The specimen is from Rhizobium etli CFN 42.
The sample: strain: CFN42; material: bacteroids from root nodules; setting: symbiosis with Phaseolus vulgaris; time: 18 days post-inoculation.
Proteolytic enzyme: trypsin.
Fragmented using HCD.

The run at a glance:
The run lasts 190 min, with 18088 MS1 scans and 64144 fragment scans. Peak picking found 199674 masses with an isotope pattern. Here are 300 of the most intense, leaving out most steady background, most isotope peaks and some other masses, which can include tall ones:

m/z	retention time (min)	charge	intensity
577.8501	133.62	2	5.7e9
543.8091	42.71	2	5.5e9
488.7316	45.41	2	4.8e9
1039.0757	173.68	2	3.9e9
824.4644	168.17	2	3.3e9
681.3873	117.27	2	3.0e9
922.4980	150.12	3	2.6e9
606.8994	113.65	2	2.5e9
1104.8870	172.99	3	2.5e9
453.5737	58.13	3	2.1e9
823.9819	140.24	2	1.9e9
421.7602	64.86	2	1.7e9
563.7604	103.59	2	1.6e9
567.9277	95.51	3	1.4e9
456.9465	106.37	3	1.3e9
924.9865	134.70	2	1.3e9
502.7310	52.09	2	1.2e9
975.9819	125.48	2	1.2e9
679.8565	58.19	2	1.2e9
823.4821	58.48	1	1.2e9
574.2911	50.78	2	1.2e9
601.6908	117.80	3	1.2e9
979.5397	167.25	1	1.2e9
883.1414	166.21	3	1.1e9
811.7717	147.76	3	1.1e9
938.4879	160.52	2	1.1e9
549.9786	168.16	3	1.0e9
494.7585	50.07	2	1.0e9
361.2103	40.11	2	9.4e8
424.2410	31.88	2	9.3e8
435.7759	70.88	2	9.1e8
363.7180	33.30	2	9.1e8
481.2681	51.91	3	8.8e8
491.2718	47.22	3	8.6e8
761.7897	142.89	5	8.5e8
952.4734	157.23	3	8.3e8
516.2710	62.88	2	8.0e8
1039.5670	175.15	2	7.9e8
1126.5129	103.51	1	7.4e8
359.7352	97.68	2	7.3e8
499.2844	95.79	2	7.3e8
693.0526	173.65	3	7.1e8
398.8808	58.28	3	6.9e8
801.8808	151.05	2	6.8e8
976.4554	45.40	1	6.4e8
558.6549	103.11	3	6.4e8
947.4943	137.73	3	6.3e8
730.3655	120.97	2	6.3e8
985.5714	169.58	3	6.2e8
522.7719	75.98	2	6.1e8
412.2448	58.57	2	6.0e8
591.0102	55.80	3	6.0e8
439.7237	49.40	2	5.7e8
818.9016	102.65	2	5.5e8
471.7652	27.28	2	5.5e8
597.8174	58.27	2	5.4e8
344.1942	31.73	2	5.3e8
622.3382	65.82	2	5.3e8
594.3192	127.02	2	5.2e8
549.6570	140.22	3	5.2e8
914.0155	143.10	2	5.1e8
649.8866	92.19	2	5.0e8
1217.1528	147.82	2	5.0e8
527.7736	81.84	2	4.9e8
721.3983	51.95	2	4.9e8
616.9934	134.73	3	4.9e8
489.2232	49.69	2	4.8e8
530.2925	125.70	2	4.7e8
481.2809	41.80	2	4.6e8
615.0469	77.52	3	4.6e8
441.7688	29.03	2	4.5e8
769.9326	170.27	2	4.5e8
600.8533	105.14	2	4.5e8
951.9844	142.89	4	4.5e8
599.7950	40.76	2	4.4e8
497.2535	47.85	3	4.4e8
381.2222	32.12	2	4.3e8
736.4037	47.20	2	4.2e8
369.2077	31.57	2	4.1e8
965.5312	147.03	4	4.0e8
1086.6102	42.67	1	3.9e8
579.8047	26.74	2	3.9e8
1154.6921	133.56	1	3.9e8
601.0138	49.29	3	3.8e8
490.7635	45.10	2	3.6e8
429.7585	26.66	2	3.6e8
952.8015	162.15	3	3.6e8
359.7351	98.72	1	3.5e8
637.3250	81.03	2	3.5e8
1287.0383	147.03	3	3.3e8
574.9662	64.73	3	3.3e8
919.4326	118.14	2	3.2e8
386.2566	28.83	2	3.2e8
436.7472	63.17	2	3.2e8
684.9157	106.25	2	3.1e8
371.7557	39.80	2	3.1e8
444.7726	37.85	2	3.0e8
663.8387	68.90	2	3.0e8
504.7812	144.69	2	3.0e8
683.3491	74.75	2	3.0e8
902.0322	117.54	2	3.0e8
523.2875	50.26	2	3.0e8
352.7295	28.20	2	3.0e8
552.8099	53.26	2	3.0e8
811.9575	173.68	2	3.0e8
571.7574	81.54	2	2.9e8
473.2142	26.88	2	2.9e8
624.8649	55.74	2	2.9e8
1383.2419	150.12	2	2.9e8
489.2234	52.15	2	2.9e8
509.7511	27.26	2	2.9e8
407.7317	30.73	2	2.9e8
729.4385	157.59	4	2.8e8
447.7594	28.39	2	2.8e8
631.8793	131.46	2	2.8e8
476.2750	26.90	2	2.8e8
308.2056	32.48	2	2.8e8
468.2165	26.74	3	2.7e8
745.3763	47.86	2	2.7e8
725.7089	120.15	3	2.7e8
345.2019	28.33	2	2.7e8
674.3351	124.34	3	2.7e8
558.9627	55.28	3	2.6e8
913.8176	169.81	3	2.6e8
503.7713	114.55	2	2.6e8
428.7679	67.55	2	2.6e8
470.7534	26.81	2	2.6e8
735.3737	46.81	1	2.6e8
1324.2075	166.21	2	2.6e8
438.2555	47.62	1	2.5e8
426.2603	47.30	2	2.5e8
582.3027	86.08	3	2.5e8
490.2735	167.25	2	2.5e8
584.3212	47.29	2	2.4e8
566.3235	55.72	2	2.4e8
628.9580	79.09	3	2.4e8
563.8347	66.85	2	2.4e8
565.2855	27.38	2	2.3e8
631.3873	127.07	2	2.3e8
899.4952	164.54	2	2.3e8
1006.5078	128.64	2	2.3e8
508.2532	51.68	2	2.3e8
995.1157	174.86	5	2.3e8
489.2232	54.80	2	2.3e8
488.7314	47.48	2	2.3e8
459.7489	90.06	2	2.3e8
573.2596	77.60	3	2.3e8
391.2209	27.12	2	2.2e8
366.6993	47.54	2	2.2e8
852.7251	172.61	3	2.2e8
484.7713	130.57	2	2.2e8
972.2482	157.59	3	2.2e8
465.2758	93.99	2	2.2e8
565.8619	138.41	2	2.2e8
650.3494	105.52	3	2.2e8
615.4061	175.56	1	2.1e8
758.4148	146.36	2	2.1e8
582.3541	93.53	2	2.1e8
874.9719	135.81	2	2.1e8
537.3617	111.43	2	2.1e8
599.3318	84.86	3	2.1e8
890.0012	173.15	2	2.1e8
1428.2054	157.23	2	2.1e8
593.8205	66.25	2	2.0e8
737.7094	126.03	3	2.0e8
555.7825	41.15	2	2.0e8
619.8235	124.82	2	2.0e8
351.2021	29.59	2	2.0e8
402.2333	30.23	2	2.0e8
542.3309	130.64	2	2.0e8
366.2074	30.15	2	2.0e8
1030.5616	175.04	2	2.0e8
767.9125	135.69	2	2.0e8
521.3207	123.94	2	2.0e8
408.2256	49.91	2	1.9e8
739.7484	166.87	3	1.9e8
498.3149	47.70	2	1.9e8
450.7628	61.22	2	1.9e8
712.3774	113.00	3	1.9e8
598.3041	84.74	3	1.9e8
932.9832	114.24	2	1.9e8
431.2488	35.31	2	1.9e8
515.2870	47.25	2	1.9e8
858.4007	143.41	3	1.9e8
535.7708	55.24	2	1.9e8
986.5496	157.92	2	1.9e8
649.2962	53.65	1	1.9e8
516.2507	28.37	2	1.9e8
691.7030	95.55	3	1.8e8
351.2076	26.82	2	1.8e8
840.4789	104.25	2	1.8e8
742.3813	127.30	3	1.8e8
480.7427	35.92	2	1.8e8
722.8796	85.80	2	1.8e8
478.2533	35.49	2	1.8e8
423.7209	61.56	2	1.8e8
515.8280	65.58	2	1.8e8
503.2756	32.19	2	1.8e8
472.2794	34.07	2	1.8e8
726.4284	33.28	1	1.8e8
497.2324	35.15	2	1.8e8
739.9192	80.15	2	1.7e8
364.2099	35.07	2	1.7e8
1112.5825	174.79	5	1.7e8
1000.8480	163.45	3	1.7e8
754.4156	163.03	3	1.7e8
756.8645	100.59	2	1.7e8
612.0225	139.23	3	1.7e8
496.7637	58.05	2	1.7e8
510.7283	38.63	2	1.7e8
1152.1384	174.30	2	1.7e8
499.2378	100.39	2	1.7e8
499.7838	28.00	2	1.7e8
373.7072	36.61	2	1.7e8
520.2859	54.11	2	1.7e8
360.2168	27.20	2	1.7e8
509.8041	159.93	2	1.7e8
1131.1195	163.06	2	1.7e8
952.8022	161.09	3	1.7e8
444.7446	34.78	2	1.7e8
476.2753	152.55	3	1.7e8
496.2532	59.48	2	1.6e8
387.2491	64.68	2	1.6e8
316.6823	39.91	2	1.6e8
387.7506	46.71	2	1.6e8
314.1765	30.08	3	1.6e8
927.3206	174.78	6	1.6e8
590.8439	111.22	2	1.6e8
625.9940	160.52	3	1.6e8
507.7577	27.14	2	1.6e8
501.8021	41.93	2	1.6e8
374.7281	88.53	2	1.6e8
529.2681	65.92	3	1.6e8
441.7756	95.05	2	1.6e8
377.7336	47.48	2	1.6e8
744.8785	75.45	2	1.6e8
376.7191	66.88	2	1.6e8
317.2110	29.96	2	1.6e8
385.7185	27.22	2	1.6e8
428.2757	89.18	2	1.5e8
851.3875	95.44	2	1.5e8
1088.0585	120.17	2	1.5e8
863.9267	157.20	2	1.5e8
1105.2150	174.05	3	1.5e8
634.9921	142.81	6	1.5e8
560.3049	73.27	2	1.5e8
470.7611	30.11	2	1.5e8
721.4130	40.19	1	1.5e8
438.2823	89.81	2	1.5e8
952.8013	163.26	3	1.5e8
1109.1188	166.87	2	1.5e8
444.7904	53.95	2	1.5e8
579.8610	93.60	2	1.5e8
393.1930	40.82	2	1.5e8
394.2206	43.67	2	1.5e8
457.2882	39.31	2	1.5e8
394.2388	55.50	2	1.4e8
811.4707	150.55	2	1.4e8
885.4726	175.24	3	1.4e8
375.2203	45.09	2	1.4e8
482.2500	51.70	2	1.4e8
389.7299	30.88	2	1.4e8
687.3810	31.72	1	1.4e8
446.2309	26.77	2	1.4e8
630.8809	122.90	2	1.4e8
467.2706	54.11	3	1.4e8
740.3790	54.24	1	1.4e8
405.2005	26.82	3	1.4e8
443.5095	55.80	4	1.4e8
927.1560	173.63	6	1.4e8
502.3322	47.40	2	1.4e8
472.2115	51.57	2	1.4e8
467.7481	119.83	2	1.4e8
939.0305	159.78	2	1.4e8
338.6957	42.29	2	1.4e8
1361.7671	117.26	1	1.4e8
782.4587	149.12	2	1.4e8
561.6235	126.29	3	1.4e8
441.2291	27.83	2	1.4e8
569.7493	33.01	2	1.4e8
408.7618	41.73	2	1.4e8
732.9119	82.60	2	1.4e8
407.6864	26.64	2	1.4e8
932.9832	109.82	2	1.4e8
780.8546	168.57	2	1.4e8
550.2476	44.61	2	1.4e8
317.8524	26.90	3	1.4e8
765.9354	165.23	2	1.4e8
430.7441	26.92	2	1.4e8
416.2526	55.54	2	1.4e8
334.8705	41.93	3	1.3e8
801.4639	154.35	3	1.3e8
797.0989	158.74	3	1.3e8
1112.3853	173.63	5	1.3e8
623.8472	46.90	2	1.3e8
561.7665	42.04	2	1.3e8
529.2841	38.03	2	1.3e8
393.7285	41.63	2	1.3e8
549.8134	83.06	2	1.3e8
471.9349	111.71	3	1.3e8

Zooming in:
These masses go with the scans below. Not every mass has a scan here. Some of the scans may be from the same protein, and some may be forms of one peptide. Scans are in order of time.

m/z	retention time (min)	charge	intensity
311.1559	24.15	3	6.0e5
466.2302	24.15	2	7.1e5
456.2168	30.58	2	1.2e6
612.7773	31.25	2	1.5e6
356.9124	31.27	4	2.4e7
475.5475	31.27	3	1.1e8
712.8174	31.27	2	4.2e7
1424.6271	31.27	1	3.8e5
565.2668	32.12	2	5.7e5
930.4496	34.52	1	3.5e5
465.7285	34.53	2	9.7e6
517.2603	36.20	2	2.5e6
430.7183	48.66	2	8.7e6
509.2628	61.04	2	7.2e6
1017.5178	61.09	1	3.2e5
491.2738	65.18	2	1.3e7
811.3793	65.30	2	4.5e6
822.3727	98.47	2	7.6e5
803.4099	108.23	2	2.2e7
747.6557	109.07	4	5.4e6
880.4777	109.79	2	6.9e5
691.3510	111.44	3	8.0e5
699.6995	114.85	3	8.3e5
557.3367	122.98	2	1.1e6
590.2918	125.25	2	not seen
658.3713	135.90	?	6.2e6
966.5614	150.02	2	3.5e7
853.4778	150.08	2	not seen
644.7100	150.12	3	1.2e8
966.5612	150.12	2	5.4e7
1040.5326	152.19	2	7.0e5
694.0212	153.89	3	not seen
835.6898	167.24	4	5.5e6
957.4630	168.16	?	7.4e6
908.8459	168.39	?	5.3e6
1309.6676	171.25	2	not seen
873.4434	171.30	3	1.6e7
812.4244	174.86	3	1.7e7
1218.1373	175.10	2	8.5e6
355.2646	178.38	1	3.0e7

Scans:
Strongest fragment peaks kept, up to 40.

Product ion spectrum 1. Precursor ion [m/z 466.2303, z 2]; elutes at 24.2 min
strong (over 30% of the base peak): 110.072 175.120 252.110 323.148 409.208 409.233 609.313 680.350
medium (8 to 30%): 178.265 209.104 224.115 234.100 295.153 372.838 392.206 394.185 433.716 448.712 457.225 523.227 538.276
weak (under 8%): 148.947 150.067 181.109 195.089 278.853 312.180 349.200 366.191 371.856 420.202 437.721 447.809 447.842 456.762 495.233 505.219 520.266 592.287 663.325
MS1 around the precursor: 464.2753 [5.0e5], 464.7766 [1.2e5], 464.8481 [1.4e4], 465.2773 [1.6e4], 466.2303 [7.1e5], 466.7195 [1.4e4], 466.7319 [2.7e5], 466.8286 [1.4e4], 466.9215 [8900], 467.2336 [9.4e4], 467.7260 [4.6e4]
Best candidate: GGHAAQ(+0.98)PHR
Chance of being right: 99%
Protein: Hyppurate hydrolase protein (hipO, Q2K3K5)
Annotation: y6 (680.350), y5 (609.313), b3 (252.110), y3 (409.233), imm(H) (110.072), y7++ (409.208), b4 (323.148), y1 (175.120), b3-H2O (234.100), y4 (538.276), y2-NH3 (295.153), b5 (394.185), internal HA (209.104), b6 (523.227), a3 (224.115), precursor-H2O++ (457.225), y3-NH3 (392.206), y8++ (437.721), a5 (366.191), a6 (495.233), internal HA-CO (181.109), y6-NH3 (663.325), internal GH (195.089), y2 (312.180), y5-NH3 (592.287), b6-H2O (505.219), y4-H2O (520.266)

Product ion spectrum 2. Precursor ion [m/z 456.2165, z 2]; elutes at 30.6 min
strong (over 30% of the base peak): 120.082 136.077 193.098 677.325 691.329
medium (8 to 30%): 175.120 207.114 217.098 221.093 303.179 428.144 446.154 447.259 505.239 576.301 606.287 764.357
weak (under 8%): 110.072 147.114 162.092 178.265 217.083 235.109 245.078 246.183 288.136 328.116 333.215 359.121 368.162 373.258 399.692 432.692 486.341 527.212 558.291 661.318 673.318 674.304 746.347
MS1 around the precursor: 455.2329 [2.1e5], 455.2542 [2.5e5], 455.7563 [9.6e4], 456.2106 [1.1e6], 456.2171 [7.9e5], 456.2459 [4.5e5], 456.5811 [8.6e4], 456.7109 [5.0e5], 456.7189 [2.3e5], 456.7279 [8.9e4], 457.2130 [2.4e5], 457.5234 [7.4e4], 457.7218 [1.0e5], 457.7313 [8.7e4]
Best candidate: FSATSDQR
Chance of being right: 99%
Protein: Probable FAD-dependent oxidoreductase protein (RHE_PF00341, Q2JYV5)
Annotation: imm(F) (120.082), y6 (677.325), y7 (764.357), y2 (303.179), a2 (207.114), y5 (606.287), y1 (175.120), b2-H2O (217.098), y4 (505.239), b2 (235.109), y7-H2O (746.347), b3-H2O (288.136)

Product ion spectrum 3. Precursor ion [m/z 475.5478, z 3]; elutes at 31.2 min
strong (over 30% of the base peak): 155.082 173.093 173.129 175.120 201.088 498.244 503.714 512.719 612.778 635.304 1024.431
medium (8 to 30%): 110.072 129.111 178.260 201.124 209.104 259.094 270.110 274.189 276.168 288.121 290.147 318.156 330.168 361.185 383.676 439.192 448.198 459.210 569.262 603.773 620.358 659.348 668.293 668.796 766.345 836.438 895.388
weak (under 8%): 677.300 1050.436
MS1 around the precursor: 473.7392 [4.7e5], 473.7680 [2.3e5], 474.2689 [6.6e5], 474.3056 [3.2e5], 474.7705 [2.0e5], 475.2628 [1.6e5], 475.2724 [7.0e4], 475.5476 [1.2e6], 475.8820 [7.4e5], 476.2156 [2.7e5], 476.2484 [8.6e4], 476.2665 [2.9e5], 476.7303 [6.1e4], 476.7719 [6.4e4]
Best candidate: AESIEEMHHADR
Chance of being right: 99%
Protein: Bacterioferritin (bfr, Q2K2W2)
Annotation: a2 (173.093), y10++ (612.778), internal SI-CO (173.129), y4 (498.244), b2 (201.088), y8++ (512.719), y8 (1024.431), y1 (175.120), y5 (635.304), y8-H2O++ (503.714), y3 (361.185), y7 (895.388), y6 (766.345), internal SI (201.124), y5++ (318.156), y9++ (569.262), imm(H) (110.072), y6++ (383.676), y7++ (448.198), internal EE (259.094), internal HA (209.104), b3-H2O (270.110), y11-H2O++ isotope (668.796), b3 (288.121), internal ESIE (459.210), y11-H2O++ (668.293), y10-H2O++ (603.773), internal ESI (330.168), y2 (290.147), y7-H2O++ (439.192), y11++ (677.300)

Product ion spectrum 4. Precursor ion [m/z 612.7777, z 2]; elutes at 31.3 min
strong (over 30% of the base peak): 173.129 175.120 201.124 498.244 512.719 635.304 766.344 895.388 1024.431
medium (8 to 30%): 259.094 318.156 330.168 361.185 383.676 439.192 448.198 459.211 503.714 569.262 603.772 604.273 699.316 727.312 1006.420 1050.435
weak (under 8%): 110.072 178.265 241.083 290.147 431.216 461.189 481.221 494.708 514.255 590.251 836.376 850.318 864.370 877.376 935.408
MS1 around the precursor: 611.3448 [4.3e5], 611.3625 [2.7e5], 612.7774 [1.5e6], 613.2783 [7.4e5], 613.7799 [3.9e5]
Compared with scan 3, the neutral mass is about 200.08 Da lighter. The two peak together, so the shorter may have broken off the longer in the ion source. Shared peaks include scan 3's y5++, y6, y6++, y7, y7++, y8, y8++ and y9++.
Best candidate: SIEEMHHADR
Chance of being right: 99%
Protein: Bacterioferritin (bfr, Q2K2W2)
Annotation: a2 (173.129), y8 (1024.431), y4 (498.244), y5 (635.304), y8++ (512.719), y6 (766.344), y7 (895.388), y1 (175.120), b2 (201.124), y3 (361.185), y8-H2O++ (503.714), b4 (459.211), b3 (330.168), b9 (1050.435), y5++ (318.156), b6 (727.312), y7++ (448.198), internal EE (259.094), precursor-H2O++ isotope (604.273), precursor-H2O++ (603.772), y8-H2O (1006.420), y9++ (569.262), a6 (699.316), y7-H2O++ (439.192), y6++ (383.676), y2 (290.147), imm(H) (110.072), b7 (864.370), a7 (836.376), y7-H2O (877.376), b8 (935.408), a4 (431.216), y4-NH3 (481.221), b5 (590.251), internal EE-H2O (241.083), internal HHAD (461.189)

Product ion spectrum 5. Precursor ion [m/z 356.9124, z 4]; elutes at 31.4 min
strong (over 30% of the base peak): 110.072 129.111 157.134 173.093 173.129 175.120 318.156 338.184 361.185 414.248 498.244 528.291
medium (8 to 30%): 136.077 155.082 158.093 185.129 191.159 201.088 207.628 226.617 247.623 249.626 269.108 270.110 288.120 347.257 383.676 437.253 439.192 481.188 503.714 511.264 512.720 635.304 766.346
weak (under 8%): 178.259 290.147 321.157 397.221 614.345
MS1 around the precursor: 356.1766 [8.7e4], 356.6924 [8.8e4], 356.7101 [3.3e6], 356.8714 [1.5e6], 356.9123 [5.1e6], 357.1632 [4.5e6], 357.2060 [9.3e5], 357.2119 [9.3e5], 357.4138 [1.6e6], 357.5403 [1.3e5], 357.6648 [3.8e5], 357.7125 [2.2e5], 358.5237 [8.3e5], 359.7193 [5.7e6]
The same neutral mass as scan 3, at another charge and at about the same time. Recurring here: that scan's y2, y3, y4, y5, y5++, y6, y6++ and y8++.
Best candidate: AESIEEMHHADR
Chance of being right: 99%
Protein: Bacterioferritin (bfr, Q2K2W2)
Annotation: y4 (498.244), y1 (175.120), imm(H) (110.072), y3 (361.185), a2 (173.093), y5++ (318.156), y8-H2O++ (503.714), y5 (635.304), b2 (201.088), y8++ (512.720), y4++ (249.626), y7-H2O++ (439.192), y1-NH3 (158.093), y6++ (383.676), b3-H2O (270.110), internal MH (269.108), y6 (766.346), b3 (288.120), y2 (290.147)

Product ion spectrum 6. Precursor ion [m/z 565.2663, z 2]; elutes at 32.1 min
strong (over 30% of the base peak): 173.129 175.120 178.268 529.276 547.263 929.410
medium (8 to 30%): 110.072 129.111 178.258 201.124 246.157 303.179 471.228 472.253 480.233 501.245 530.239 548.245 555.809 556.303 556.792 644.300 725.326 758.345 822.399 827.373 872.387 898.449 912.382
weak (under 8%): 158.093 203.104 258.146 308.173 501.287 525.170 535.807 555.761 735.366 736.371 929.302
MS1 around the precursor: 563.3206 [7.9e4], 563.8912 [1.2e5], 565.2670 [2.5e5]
Best candidate: SIGNNN(+0.98)GPEAR
Chance of being right: 99%
Protein: Hypothetical conserved protein (RHE_CH02367, Q2K7N9)
Annotation: y9 (929.410), a2 (173.129), y1 (175.120), y5 (529.276), y7 (758.345), b2 (201.124), y2 (246.157), y6 (644.300), y8 (872.387), y9-NH3 (912.382), y4 (472.253), y1-NH3 (158.093), b3 (258.146)

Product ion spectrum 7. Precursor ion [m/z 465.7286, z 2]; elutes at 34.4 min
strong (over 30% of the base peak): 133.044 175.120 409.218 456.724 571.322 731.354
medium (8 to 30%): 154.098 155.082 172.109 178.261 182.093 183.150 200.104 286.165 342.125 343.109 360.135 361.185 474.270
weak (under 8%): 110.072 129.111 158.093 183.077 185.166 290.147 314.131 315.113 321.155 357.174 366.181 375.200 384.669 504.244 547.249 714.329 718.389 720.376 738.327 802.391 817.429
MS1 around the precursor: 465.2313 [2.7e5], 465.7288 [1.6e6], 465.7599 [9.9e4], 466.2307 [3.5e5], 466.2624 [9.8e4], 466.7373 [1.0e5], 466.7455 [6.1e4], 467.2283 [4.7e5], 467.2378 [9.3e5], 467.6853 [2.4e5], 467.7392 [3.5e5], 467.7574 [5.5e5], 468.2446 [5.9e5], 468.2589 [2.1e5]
Best candidate: QAC(+57.02)PIADR
Chance of being right: 99%
Protein: Succinate-semialdehyde dehydrogenase protein (gabDc, Q2K175)
Annotation: y5 (571.322), precursor-H2O++ (456.724), y6 (731.354), imm(C(cam)) (133.044), y1 (175.120), y5++ (286.165), y3 (361.185), b2-H2O (182.093), b3-NH3 (343.109), b3-H2O (342.125), y4 (474.270), b2 (200.104), a2 (172.109), b3 (360.135), y7 (802.391), y6++ (366.181), b2-NH3 (183.077), y2 (290.147), y6-H2O++ (357.174), y6-NH3 (714.329), y1-NH3 (158.093), b7-H2O (738.327)

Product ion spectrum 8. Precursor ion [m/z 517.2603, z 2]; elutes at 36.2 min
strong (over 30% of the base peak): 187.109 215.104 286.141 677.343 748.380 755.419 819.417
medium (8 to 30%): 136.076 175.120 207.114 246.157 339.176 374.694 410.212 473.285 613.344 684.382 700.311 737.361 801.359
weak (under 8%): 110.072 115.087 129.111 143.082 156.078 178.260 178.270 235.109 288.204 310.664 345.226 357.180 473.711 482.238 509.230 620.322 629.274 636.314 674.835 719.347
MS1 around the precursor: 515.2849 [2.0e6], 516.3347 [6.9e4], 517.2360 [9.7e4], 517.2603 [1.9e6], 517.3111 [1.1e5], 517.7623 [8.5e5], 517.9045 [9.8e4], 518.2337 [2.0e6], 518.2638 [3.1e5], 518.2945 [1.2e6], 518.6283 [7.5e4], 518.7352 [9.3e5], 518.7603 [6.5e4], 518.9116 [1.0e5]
Best candidate: DVAAGM(+15.99)QVAR
Chance of being right: 99%
Protein: Succinate-semialdehyde dehydrogenase protein (gabDc, Q2K175)
Annotation: a2 (187.109), y8 (819.417), b2 (215.104), y6 (677.343), y7 (748.380), y8-CH4SO (755.419), b3 (286.141), y6-CH4SO (613.344), y7-CH4SO (684.382), y1 (175.120), y4 (473.285), y2 (246.157), y8++ (410.212), y6++ (339.176), y7++ (374.694), internal AA (143.082), y5 (620.322), y3 (345.226), internal AA-CO (115.087), y5++ (310.664), b4 (357.180)

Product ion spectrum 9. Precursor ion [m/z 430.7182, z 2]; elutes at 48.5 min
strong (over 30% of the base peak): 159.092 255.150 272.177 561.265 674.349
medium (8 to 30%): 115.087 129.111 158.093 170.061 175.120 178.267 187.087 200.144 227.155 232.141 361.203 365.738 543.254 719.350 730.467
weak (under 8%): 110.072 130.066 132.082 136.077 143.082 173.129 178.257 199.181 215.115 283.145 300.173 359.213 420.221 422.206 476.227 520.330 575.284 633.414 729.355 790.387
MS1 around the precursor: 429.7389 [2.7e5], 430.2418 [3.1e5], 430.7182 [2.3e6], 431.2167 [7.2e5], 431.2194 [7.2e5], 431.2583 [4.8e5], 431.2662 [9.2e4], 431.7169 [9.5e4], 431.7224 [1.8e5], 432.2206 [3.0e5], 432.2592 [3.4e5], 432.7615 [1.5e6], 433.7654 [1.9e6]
Best candidate: WIEAEGR
Chance of being right: 95%
Protein: Succinate-semialdehyde dehydrogenase protein (gabDc, Q2K175)
Annotation: y5 (561.265), a2 (272.177), y6 (674.349), imm(W) (159.092), y1 (175.120), y5-H2O (543.254), y2 (232.141), y1-NH3 (158.093), precursor-NH3++ (422.206), b2 (300.173), y2-NH3 (215.115)

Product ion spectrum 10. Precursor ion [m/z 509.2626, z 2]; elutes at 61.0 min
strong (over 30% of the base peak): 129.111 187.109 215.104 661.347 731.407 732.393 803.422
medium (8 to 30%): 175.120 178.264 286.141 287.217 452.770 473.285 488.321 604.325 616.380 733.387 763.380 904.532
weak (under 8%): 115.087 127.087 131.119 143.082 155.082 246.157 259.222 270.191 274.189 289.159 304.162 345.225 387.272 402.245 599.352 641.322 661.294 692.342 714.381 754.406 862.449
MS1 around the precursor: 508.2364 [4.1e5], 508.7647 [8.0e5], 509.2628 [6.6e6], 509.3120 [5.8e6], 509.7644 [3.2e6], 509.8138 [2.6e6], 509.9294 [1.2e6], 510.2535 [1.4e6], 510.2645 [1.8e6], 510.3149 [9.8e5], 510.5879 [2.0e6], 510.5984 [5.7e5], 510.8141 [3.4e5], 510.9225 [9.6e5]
Relative to scan 8, this peptide measures about 16.00 Da lighter. Recurring here: scan 8's b2, b3, y1, y2, y3 and y4. Shifted by that mass: scan 8's y5 to 604.325, y6 to 661.347, y8 to 803.422.
Best candidate: DVAAGMQVAR
Chance of being right: 99%
Protein: Succinate-semialdehyde dehydrogenase protein (gabDc, Q2K175)
Annotation: a2 (187.109), y8 (803.422), y6 (661.347), b2 (215.104), b3 (286.141), y1 (175.120), y4 (473.285), y5 (604.325), y3 (345.225), y2 (246.157), internal AA (143.082), internal AA-CO (115.087)

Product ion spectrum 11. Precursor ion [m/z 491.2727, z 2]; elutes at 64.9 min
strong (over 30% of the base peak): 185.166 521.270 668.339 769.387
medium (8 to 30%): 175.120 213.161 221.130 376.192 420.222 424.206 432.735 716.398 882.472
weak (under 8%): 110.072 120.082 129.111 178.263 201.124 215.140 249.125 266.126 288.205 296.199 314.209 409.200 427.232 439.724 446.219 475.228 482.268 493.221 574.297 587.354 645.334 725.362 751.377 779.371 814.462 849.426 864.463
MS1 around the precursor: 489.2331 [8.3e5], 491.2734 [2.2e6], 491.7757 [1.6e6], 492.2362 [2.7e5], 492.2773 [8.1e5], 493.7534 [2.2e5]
Best candidate: VLTFTGSTR
Chance of being right: 99%
Protein: Succinate-semialdehyde dehydrogenase protein (gabDc, Q2K175)
Annotation: y7 (769.387), a2 (185.166), y5 (521.270), y6 (668.339), b2 (213.161), y4 (420.222), y8 (882.472), y1 (175.120), internal TF-CO (221.130), y8-H2O++ (432.735), y7-H2O++ (376.192), imm(F) (120.082), b3 (314.209), y7-H2O (751.377), b3-H2O (296.199), internal TF (249.125), precursor-H2O++ (482.268), internal LT (215.140), y8-H2O (864.463)
Probably mixed in: MGFAVGNER, 2+, precursor 490.74. Ions: y4 (475.228), y5 (574.297), y6 (645.334), y8 (849.426)

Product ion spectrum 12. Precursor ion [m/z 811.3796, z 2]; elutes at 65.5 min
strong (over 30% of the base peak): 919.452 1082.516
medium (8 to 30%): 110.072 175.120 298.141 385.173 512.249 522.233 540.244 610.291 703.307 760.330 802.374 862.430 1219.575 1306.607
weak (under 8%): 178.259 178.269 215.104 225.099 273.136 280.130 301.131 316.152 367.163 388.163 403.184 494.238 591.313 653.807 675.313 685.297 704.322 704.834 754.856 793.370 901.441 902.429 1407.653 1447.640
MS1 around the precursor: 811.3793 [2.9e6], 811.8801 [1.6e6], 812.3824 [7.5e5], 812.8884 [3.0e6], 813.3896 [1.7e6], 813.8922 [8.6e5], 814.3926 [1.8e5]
Best candidate: (+42.01)-ATTSHYGPSSSSLER
Chance of being right: 99%
Protein: ABC transporter, permease protein (RHE_PE00031, Q2K025)
Annotation: y9 (919.452), y10 (1082.516), b5 (540.244), y8 (862.430), b5-H2O (522.233), b6 (703.307), y11 (1219.575), y11++ (610.291), precursor-H2O++ (802.374), imm(H) (110.072), b4-H2O (385.173), y12 (1306.607), b3-H2O (298.141), y1 (175.120), b7 (760.330), a5 (512.249), y14++ (754.856), y12++ (653.807), a6 (675.313), internal HY (301.131), internal SH (225.099), b14 (1447.640), b2 (215.104), y9-H2O (901.441), b4 (403.184), y9-NH3 (902.429), y5 (591.313), b3 (316.152), internal HY-CO (273.136), b6-H2O (685.297), y13 (1407.653), internal SHY (388.163)

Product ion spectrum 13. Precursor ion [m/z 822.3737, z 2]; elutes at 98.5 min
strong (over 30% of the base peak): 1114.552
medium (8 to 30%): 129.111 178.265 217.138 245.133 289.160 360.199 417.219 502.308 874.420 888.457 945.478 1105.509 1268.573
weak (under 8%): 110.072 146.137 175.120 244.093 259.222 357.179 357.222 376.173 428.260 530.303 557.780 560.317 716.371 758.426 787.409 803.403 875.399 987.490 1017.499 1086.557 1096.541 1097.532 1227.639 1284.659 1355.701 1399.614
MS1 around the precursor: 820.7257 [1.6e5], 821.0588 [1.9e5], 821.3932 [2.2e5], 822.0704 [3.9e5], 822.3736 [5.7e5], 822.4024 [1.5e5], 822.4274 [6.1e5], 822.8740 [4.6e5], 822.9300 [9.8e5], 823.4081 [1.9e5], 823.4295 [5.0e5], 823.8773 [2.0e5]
Best candidate: MLMYC(+57.02)AANEGQLSR
Chance of being right: 99%
Protein: Rhizobial iron transcriptional regulator protein (rirA, Q2KC87)
Annotation: y10 (1105.509), y11 (1268.573), b2 (245.133), a2 (217.138), y9 (945.478), y12 (1399.614), y1 (175.120), y7 (803.403), y5 (560.317), b3 (376.173), y3-H2O (357.222)

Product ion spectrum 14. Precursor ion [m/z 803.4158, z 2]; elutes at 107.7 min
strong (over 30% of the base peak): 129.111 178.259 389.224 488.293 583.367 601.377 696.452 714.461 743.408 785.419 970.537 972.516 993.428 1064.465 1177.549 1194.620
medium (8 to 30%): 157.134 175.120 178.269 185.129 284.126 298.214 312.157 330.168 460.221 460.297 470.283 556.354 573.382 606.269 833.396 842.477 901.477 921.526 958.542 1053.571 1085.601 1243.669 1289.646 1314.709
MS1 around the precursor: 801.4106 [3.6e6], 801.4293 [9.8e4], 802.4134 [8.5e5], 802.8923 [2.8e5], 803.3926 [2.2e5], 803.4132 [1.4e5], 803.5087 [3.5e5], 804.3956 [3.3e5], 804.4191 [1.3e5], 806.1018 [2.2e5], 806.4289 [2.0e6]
Best candidate: QYASAIAEQNLELR
Chance of being right: 85%
Protein: Hypothetical conserved protein (RHE_CH02367, Q2K7N9)
Annotation: y8 (972.516), y1 (175.120), y12 (1314.709), y9 (1085.601), y11 (1243.669), y7 (901.477)

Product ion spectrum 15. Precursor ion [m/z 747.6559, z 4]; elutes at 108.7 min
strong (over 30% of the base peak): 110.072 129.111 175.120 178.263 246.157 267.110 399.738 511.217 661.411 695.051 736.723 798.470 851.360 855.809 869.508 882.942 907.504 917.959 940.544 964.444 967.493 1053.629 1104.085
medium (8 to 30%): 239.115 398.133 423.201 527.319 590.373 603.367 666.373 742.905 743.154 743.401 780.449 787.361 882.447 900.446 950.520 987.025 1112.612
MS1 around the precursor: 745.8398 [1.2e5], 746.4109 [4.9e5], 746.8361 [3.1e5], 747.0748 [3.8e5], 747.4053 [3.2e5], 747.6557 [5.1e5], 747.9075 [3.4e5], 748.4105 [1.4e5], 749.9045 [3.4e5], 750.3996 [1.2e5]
Best candidate: none found

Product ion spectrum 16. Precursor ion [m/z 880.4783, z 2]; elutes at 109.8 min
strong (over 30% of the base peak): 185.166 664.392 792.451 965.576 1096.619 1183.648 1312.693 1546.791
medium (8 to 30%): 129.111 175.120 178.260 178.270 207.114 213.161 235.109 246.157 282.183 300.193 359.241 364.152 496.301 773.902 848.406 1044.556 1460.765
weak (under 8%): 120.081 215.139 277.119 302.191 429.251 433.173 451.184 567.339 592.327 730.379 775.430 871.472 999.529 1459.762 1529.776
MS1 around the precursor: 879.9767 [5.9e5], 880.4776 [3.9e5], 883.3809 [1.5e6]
Best candidate: unassigned

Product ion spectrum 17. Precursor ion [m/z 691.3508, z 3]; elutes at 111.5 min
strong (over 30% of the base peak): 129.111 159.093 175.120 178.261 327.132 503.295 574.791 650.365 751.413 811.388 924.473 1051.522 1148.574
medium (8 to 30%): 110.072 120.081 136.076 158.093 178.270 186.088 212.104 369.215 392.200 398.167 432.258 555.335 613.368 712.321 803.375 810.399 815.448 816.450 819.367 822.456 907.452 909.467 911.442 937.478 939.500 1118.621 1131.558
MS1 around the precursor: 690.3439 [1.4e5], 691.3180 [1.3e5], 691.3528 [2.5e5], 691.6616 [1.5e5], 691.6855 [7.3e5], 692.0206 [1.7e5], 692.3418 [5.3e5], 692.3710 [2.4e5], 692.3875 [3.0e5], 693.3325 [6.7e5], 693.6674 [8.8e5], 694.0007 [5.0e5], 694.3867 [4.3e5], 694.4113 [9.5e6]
Best candidate: NAGFAHNVIPNDATFAGTVR
Chance of being right: 99%
Protein: Hyppurate hydrolase protein (hipO, Q2K3K5)
Annotation: b9 (924.473), y11 (1148.574), b8 (811.388), y7 (751.413), y6 (650.365), internal PND (327.132), y11++ (574.791), y5 (503.295), y1 (175.120), y10 (1051.522), y9 (937.478), y4 (432.258), internal PN (212.104), b7 (712.321), y8 (822.456), imm(F) (120.081), a2 (158.093), b9-NH3 (907.452), imm(H) (110.072), y11-NH3 (1131.558), internal PNDA (398.167), b2 (186.088)

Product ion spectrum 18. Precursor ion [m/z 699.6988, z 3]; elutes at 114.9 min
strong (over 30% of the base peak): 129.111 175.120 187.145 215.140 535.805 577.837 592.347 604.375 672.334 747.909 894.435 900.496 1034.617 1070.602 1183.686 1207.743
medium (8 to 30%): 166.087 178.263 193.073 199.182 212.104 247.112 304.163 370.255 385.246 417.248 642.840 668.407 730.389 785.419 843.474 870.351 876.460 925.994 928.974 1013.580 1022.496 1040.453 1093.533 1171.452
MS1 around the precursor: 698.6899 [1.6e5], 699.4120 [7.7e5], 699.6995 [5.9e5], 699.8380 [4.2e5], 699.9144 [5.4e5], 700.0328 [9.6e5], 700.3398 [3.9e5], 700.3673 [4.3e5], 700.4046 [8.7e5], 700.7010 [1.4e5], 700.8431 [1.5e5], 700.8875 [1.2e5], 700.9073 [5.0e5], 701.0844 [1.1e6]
Best candidate: VM(+15.99)VEQPIPMNAGC(+57.02)LRPIR
Chance of being right: 90%
Protein: Probable N-methylhydantoinase (ATP-hydrolyzing)/5-oxoprolinase protein (RHE_PE00300, Q2K0U1)
Annotation: y13++ (747.909), y1 (175.120), y16++ (925.994), b2 (247.112), y11++ (642.840), y15++ (876.460)

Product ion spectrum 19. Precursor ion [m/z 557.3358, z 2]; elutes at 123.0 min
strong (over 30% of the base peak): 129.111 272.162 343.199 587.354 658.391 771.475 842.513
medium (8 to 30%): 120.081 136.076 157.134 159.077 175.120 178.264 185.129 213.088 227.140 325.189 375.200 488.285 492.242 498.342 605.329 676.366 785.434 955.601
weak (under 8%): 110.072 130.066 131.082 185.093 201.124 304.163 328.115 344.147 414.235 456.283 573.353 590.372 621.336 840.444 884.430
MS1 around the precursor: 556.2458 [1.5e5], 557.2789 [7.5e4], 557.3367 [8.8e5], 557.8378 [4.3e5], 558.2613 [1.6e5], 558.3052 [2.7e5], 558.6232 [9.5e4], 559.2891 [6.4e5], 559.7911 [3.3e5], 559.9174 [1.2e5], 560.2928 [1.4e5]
Best candidate: SAIAIAVLAER
Chance of being right: 99%
Protein: Succinate-semialdehyde dehydrogenase protein (gabDc, Q2K175)
Annotation: y6 (658.391), y8 (842.513), y7 (771.475), b4 (343.199), b3 (272.162), y5 (587.354), y1 (175.120), y4 (488.285), y3 (375.200), internal AI (185.129), b4-H2O (325.189), b2 (159.077), y9 (955.601), internal AI-CO (157.134), a2 (131.082), b5 (456.283), y2 (304.163)

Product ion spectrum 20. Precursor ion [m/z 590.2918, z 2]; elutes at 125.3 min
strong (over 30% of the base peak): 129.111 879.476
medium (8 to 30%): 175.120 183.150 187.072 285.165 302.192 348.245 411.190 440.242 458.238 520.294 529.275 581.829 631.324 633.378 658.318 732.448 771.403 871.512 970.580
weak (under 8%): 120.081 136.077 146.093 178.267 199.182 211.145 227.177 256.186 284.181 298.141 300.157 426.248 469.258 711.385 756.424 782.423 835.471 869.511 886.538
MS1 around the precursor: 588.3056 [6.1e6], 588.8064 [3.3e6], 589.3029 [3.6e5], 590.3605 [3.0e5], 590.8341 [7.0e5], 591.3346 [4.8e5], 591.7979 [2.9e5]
Best candidate: not identified

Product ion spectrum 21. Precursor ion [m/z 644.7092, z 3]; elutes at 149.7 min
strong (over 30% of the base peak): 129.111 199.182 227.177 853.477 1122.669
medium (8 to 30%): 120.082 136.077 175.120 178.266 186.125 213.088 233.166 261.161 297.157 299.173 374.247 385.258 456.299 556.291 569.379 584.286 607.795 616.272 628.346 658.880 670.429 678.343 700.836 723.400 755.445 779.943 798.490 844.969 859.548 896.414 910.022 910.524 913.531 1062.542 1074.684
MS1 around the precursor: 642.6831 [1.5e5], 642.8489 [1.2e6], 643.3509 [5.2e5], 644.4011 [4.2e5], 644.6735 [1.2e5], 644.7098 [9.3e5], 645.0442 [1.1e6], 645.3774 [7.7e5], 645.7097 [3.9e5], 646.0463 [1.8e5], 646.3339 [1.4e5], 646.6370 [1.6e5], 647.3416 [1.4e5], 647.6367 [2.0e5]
Best candidate: IIFLEGHPNLQTLAPLR
Chance of being right: 99%
Protein: Bacterioferritin (bfr, Q2K2W2)
Annotation: y15++ (853.477), y10 (1122.669), a2 (199.182), b2 (227.177), y14++ (779.943), y1 (175.120), y13++ (723.400), y6 (670.429), imm(F) (120.082), y3 (385.258), internal IF-CO (233.166), y16++ isotope (910.524), y4 (456.299), y15-NH3++ (844.969), b3 (374.247), y16++ (910.022), y12++ (658.880), y5 (569.379), internal IF (261.161), y7 (798.490)

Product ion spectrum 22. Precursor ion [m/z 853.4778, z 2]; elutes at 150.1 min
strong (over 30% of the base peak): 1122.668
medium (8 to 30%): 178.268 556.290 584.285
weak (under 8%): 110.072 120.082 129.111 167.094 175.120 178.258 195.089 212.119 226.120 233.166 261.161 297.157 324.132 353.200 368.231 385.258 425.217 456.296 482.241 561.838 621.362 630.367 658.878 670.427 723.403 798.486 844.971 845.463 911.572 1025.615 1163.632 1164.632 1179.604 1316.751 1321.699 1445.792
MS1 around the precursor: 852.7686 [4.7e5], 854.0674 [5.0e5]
Relative to scan 21, the neutral mass is about 226.16 Da lighter. Recurring here: that scan's y1, y3, y4, y6, y7, y10, y12++ and y13++.
Best candidate: FLEGHPNLQTLAPLR
Chance of being right: 99%
Protein: Bacterioferritin (bfr, Q2K2W2)
Annotation: y10 (1122.668), a5 (556.290), b5 (584.285), y3 (385.258), imm(H) (110.072), y9 (1025.615), y1 (175.120), a2 (233.166), y4 (456.296), y11++ (630.367), y7 (798.486), y12 (1316.751), y6 (670.427), y13 (1445.792), b12 (1321.699), y13++ (723.403), internal EGH (324.132), internal GH (195.089), imm(F) (120.082), y12++ (658.878), y8 (911.572), y10++ (561.838), b2 (261.161), y11-H2O++ (621.362), precursor-NH3++ (844.971), y3-NH3 (368.231), internal GH-CO (167.094)

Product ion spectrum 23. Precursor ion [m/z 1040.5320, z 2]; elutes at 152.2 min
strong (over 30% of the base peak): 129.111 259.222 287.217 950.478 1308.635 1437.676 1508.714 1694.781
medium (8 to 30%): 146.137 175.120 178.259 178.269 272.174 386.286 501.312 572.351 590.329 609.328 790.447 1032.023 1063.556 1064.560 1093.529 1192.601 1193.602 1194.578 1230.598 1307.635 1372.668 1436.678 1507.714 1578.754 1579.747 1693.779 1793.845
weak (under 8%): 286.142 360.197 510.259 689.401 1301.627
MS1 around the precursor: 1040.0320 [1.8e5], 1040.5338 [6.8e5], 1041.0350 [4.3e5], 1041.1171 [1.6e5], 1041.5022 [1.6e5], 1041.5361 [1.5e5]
Best candidate: (-17.03)-QIVEGVVAAHGAEAEISFNR
Chance of being right: 90%
Protein: Hyppurate hydrolase protein (hipO, Q2K3K5)
Annotation: y1 (175.120), y10 (1093.529), y11 (1230.598), y13 (1372.668), b6 (609.328), precursor-NH3++ (1032.023), b5 (510.259), y12 (1301.627)

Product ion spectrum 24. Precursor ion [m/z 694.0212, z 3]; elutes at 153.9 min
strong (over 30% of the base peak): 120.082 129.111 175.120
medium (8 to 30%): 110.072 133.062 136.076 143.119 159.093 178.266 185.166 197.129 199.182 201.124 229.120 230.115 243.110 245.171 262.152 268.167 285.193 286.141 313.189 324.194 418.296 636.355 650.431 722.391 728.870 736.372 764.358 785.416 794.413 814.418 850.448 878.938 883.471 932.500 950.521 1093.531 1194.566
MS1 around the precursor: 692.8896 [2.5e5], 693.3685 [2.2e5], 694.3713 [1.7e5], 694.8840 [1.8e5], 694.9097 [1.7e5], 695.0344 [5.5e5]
Best candidate: (-17.03)-QIVEGVVAAHGAEAEISFNR
Chance of being right: 90%
Protein: Hyppurate hydrolase protein (hipO, Q2K3K5)
Annotation: imm(F) (120.082), y1 (175.120), y16++ (814.418), y14++ (736.372), y17++ (878.938), a2 (197.129), y10 (1093.531), b3 (324.194), y5 (636.355), internal VEG (286.141), imm(H) (110.072)

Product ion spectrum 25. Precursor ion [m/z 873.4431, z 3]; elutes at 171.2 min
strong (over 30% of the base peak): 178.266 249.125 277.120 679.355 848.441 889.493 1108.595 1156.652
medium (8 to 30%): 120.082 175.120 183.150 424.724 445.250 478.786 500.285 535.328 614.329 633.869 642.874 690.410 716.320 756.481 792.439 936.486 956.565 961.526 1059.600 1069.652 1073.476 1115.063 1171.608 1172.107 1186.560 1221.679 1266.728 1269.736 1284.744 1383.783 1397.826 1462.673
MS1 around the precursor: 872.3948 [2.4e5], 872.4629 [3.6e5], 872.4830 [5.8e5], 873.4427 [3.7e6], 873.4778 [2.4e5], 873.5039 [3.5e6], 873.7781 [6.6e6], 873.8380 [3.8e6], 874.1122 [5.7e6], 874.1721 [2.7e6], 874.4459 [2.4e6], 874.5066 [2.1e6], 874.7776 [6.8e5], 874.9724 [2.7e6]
Best candidate: FEIEEVYGMHNLPGLPIGQFATR
Chance of being right: 99%
Protein: Hyppurate hydrolase protein (hipO, Q2K3K5)
Annotation: y8 (889.493), y11 (1156.652), b2 (277.120), a2 (249.125), y6 (679.355), y8++ (445.250), imm(F) (120.082), y21++ isotope (1172.107), y20++ (1115.063), y1 (175.120), b12 (1462.673), y21++ (1171.608), y7 (792.439), y10 (1059.600), y12 (1269.736), internal PGLPIG (535.328), internal PIGQFA (614.329), y17++ (936.486), y13 (1383.783)

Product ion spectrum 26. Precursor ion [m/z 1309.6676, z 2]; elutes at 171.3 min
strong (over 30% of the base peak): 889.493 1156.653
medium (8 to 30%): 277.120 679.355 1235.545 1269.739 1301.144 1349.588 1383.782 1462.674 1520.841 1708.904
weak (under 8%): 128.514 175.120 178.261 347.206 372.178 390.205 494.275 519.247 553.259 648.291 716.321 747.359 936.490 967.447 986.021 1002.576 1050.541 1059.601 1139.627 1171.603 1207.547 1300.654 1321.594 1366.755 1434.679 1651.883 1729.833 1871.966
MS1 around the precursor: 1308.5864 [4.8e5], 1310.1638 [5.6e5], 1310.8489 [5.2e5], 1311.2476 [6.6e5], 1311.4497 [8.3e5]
The same neutral mass as scan 25, at another charge and at about the same time. The peaks in common include that scan's y6, y8, y10, y11, y12, y13, y17++ and y21++.
Best candidate: FEIEEVYGMHNLPGLPIGQFATR
Chance of being right: 99%
Protein: Hyppurate hydrolase protein (hipO, Q2K3K5)
Annotation: y11 (1156.653), y8 (889.493), b12 (1462.674), y13 (1383.782), y14 (1520.841), y12 (1269.739), b11 (1349.588), y16 (1708.904), precursor-NH3++ (1301.144), b10 (1235.545), b2 (277.120), y6 (679.355), y1 (175.120), y17 (1871.966), y10 (1059.601), b5 (648.291), b15 (1729.833), a12 (1434.679), b6 (747.359), y15 (1651.883), y4 (494.275), precursor-H2O++ (1300.654), internal EIE (372.178), a11 (1321.594), b8 (967.447), y17++ (936.490), y9 (1002.576), y21++ (1171.603), y19++ (1050.541), y11-NH3 (1139.627), b4 (519.247), a10 (1207.547), y3 (347.206), y13-NH3 (1366.755), b3 (390.205), y18++ (986.021)

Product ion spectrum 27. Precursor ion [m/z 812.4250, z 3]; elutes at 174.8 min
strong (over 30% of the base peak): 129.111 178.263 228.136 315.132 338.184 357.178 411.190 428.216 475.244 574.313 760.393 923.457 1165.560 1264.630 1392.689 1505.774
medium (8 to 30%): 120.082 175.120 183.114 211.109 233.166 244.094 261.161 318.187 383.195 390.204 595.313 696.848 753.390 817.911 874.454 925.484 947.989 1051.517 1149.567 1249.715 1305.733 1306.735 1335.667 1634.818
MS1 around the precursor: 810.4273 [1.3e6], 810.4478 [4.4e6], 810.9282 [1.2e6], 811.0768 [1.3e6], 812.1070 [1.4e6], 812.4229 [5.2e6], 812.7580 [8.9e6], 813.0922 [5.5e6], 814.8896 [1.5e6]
Best candidate: LNEALFLELGAVNQYWVHYR
Chance of being right: 99%
Protein: Bacterioferritin (bfr, Q2K2W2)
Annotation: y8 (1165.560), y11 (1392.689), b2 (228.136), y3 (475.244), y9 (1264.630), y5 (760.393), y6 (923.457), y4 (574.313), internal NEA (315.132), b4-NH3 (411.190), b4 (428.216), b3 (357.178), y12 (1505.774), y2 (338.184), internal LF (261.161), y7 (1051.517), y15++ (947.989), y10 (1335.667), y1 (175.120), internal NE (244.094), b2-NH3 (211.109), y14++ (874.454), y12++ (753.390), imm(F) (120.082), internal LF-CO (233.166), internal FLE (390.204), y11++ (696.848), y13++ (817.911), y13 (1634.818)

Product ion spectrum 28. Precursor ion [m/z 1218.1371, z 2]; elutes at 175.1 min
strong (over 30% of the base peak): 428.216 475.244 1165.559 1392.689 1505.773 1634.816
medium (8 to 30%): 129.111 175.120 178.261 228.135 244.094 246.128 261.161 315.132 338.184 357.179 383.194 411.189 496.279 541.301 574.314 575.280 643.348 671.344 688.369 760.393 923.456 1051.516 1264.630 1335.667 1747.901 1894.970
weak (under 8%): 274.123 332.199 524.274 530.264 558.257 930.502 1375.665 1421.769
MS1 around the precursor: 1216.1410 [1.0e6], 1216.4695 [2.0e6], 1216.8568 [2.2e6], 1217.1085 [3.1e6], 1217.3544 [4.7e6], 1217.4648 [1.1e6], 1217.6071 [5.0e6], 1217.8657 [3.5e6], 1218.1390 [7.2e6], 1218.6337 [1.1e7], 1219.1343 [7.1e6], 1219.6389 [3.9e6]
Same neutral mass as scan 27, at another charge and at about the same time. Shared peaks include scan 27's y6, y7, y8, y9, y10, y11, y12 and y13.
Best candidate: LNEALFLELGAVNQYWVHYR
Chance of being right: 98%
Protein: Bacterioferritin (bfr, Q2K2W2)
Annotation: y11 (1392.689), y12 (1505.773), y13 (1634.816), y8 (1165.559), b4 (428.216), y3 (475.244), internal NEA (315.132), y14 (1747.901), y9 (1264.630), y10 (1335.667), b4-NH3 (411.189), y4 (574.314), b3 (357.179), b2 (228.135), y5 (760.393), y15 (1894.970), y2 (338.184), y1 (175.120), internal NE (244.094), y6 (923.456), b6 (688.369), b6-NH3 (671.344), b5 (541.301), y7 (1051.516), internal LF (261.161), b8 (930.502), b5-NH3 (524.274), y11-NH3 (1375.665), internal ALF (332.199)

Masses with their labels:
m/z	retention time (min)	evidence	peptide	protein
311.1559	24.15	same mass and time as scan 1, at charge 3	GGHAAQ(+0.98)PHR	hipO
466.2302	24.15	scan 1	GGHAAQ(+0.98)PHR	hipO
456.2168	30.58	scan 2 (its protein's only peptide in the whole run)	FSATSDQR	Probable FAD-dependent oxidoreductase protein (Q2JYV5) (rests on one peptide)
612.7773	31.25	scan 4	SIEEMHHADR	bfr
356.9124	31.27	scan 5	AESIEEMHHADR	bfr
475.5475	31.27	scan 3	AESIEEMHHADR	bfr
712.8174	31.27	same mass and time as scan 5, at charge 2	AESIEEMHHADR	bfr
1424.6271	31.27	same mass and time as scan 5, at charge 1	AESIEEMHHADR	bfr
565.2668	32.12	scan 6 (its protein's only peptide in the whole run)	SIGNNN(+0.98)GPEAR	Hypothetical conserved protein (Q2K7N9) (rests on one peptide)
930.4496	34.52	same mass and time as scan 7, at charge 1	QAC(+57.02)PIADR	gabDc
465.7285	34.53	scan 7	QAC(+57.02)PIADR	gabDc
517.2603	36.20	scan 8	DVAAGM(+15.99)QVAR	gabDc
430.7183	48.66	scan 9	WIEAEGR	gabDc
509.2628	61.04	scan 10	DVAAGMQVAR	gabDc
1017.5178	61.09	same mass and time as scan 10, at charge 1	DVAAGMQVAR	gabDc
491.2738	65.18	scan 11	VLTFTGSTR	gabDc
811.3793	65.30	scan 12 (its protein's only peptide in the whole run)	(+42.01)-ATTSHYGPSSSSLER	ABC transporter, permease protein (Q2K025) (rests on one peptide)
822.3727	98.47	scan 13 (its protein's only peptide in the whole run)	MLMYC(+57.02)AANEGQLSR	rirA (rests on one peptide)
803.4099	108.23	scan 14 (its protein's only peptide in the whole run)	QYASAIAEQNLELR	Hypothetical conserved protein (Q2K7N9) (rests on one peptide)
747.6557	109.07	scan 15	unlabelled	-
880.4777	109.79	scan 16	unlabelled	-
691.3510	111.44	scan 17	NAGFAHNVIPNDATFAGTVR	hipO
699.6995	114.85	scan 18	VM(+15.99)VEQPIPMNAGC(+57.02)LRPIR	Probable N-methylhydantoinase (ATP-hydrolyzing)/5-oxoprolinase protein (Q2K0U1)
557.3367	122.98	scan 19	SAIAIAVLAER	gabDc
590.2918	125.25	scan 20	unlabelled	-
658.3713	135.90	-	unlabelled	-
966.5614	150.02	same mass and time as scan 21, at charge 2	IIFLEGHPNLQTLAPLR	bfr
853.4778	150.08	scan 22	FLEGHPNLQTLAPLR	bfr
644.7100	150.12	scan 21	IIFLEGHPNLQTLAPLR	bfr
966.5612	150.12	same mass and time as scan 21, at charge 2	IIFLEGHPNLQTLAPLR	bfr
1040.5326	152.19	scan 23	(-17.03)-QIVEGVVAAHGAEAEISFNR	hipO
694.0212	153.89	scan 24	(-17.03)-QIVEGVVAAHGAEAEISFNR	hipO
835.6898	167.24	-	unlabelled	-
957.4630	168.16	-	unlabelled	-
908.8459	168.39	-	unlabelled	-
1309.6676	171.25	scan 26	FEIEEVYGMHNLPGLPIGQFATR	hipO
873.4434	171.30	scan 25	FEIEEVYGMHNLPGLPIGQFATR	hipO
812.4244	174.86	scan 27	LNEALFLELGAVNQYWVHYR	bfr
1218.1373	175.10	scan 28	LNEALFLELGAVNQYWVHYR	bfr
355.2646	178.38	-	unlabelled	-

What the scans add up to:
- Scans 1, 17, 23, 24, 25 and 26: 4 peptides of Hyppurate hydrolase protein (hipO, Q2K3K5). These scans cover residues 155-177, 196-204, 241-260 and 276-295 of its 387 residues.
- Scans 3, 4, 5, 21, 22, 27 and 28: 5 peptides of Bacterioferritin (bfr, Q2K2W2). These scans cover residues 19-38, 54-65 and 70-86 of its 169 residues.
- Scans 6 and 14: 2 peptides of Hypothetical conserved protein (RHE_CH02367, Q2K7N9). These scans cover residues 39-63 of its 365 residues.
- Scans 7, 8, 9, 10, 11 and 19: 5 peptides of Succinate-semialdehyde dehydrogenase protein (gabDc, Q2K175). These scans cover residues 11-25, 188-198, 228-236 and 375-384 of its 484 residues.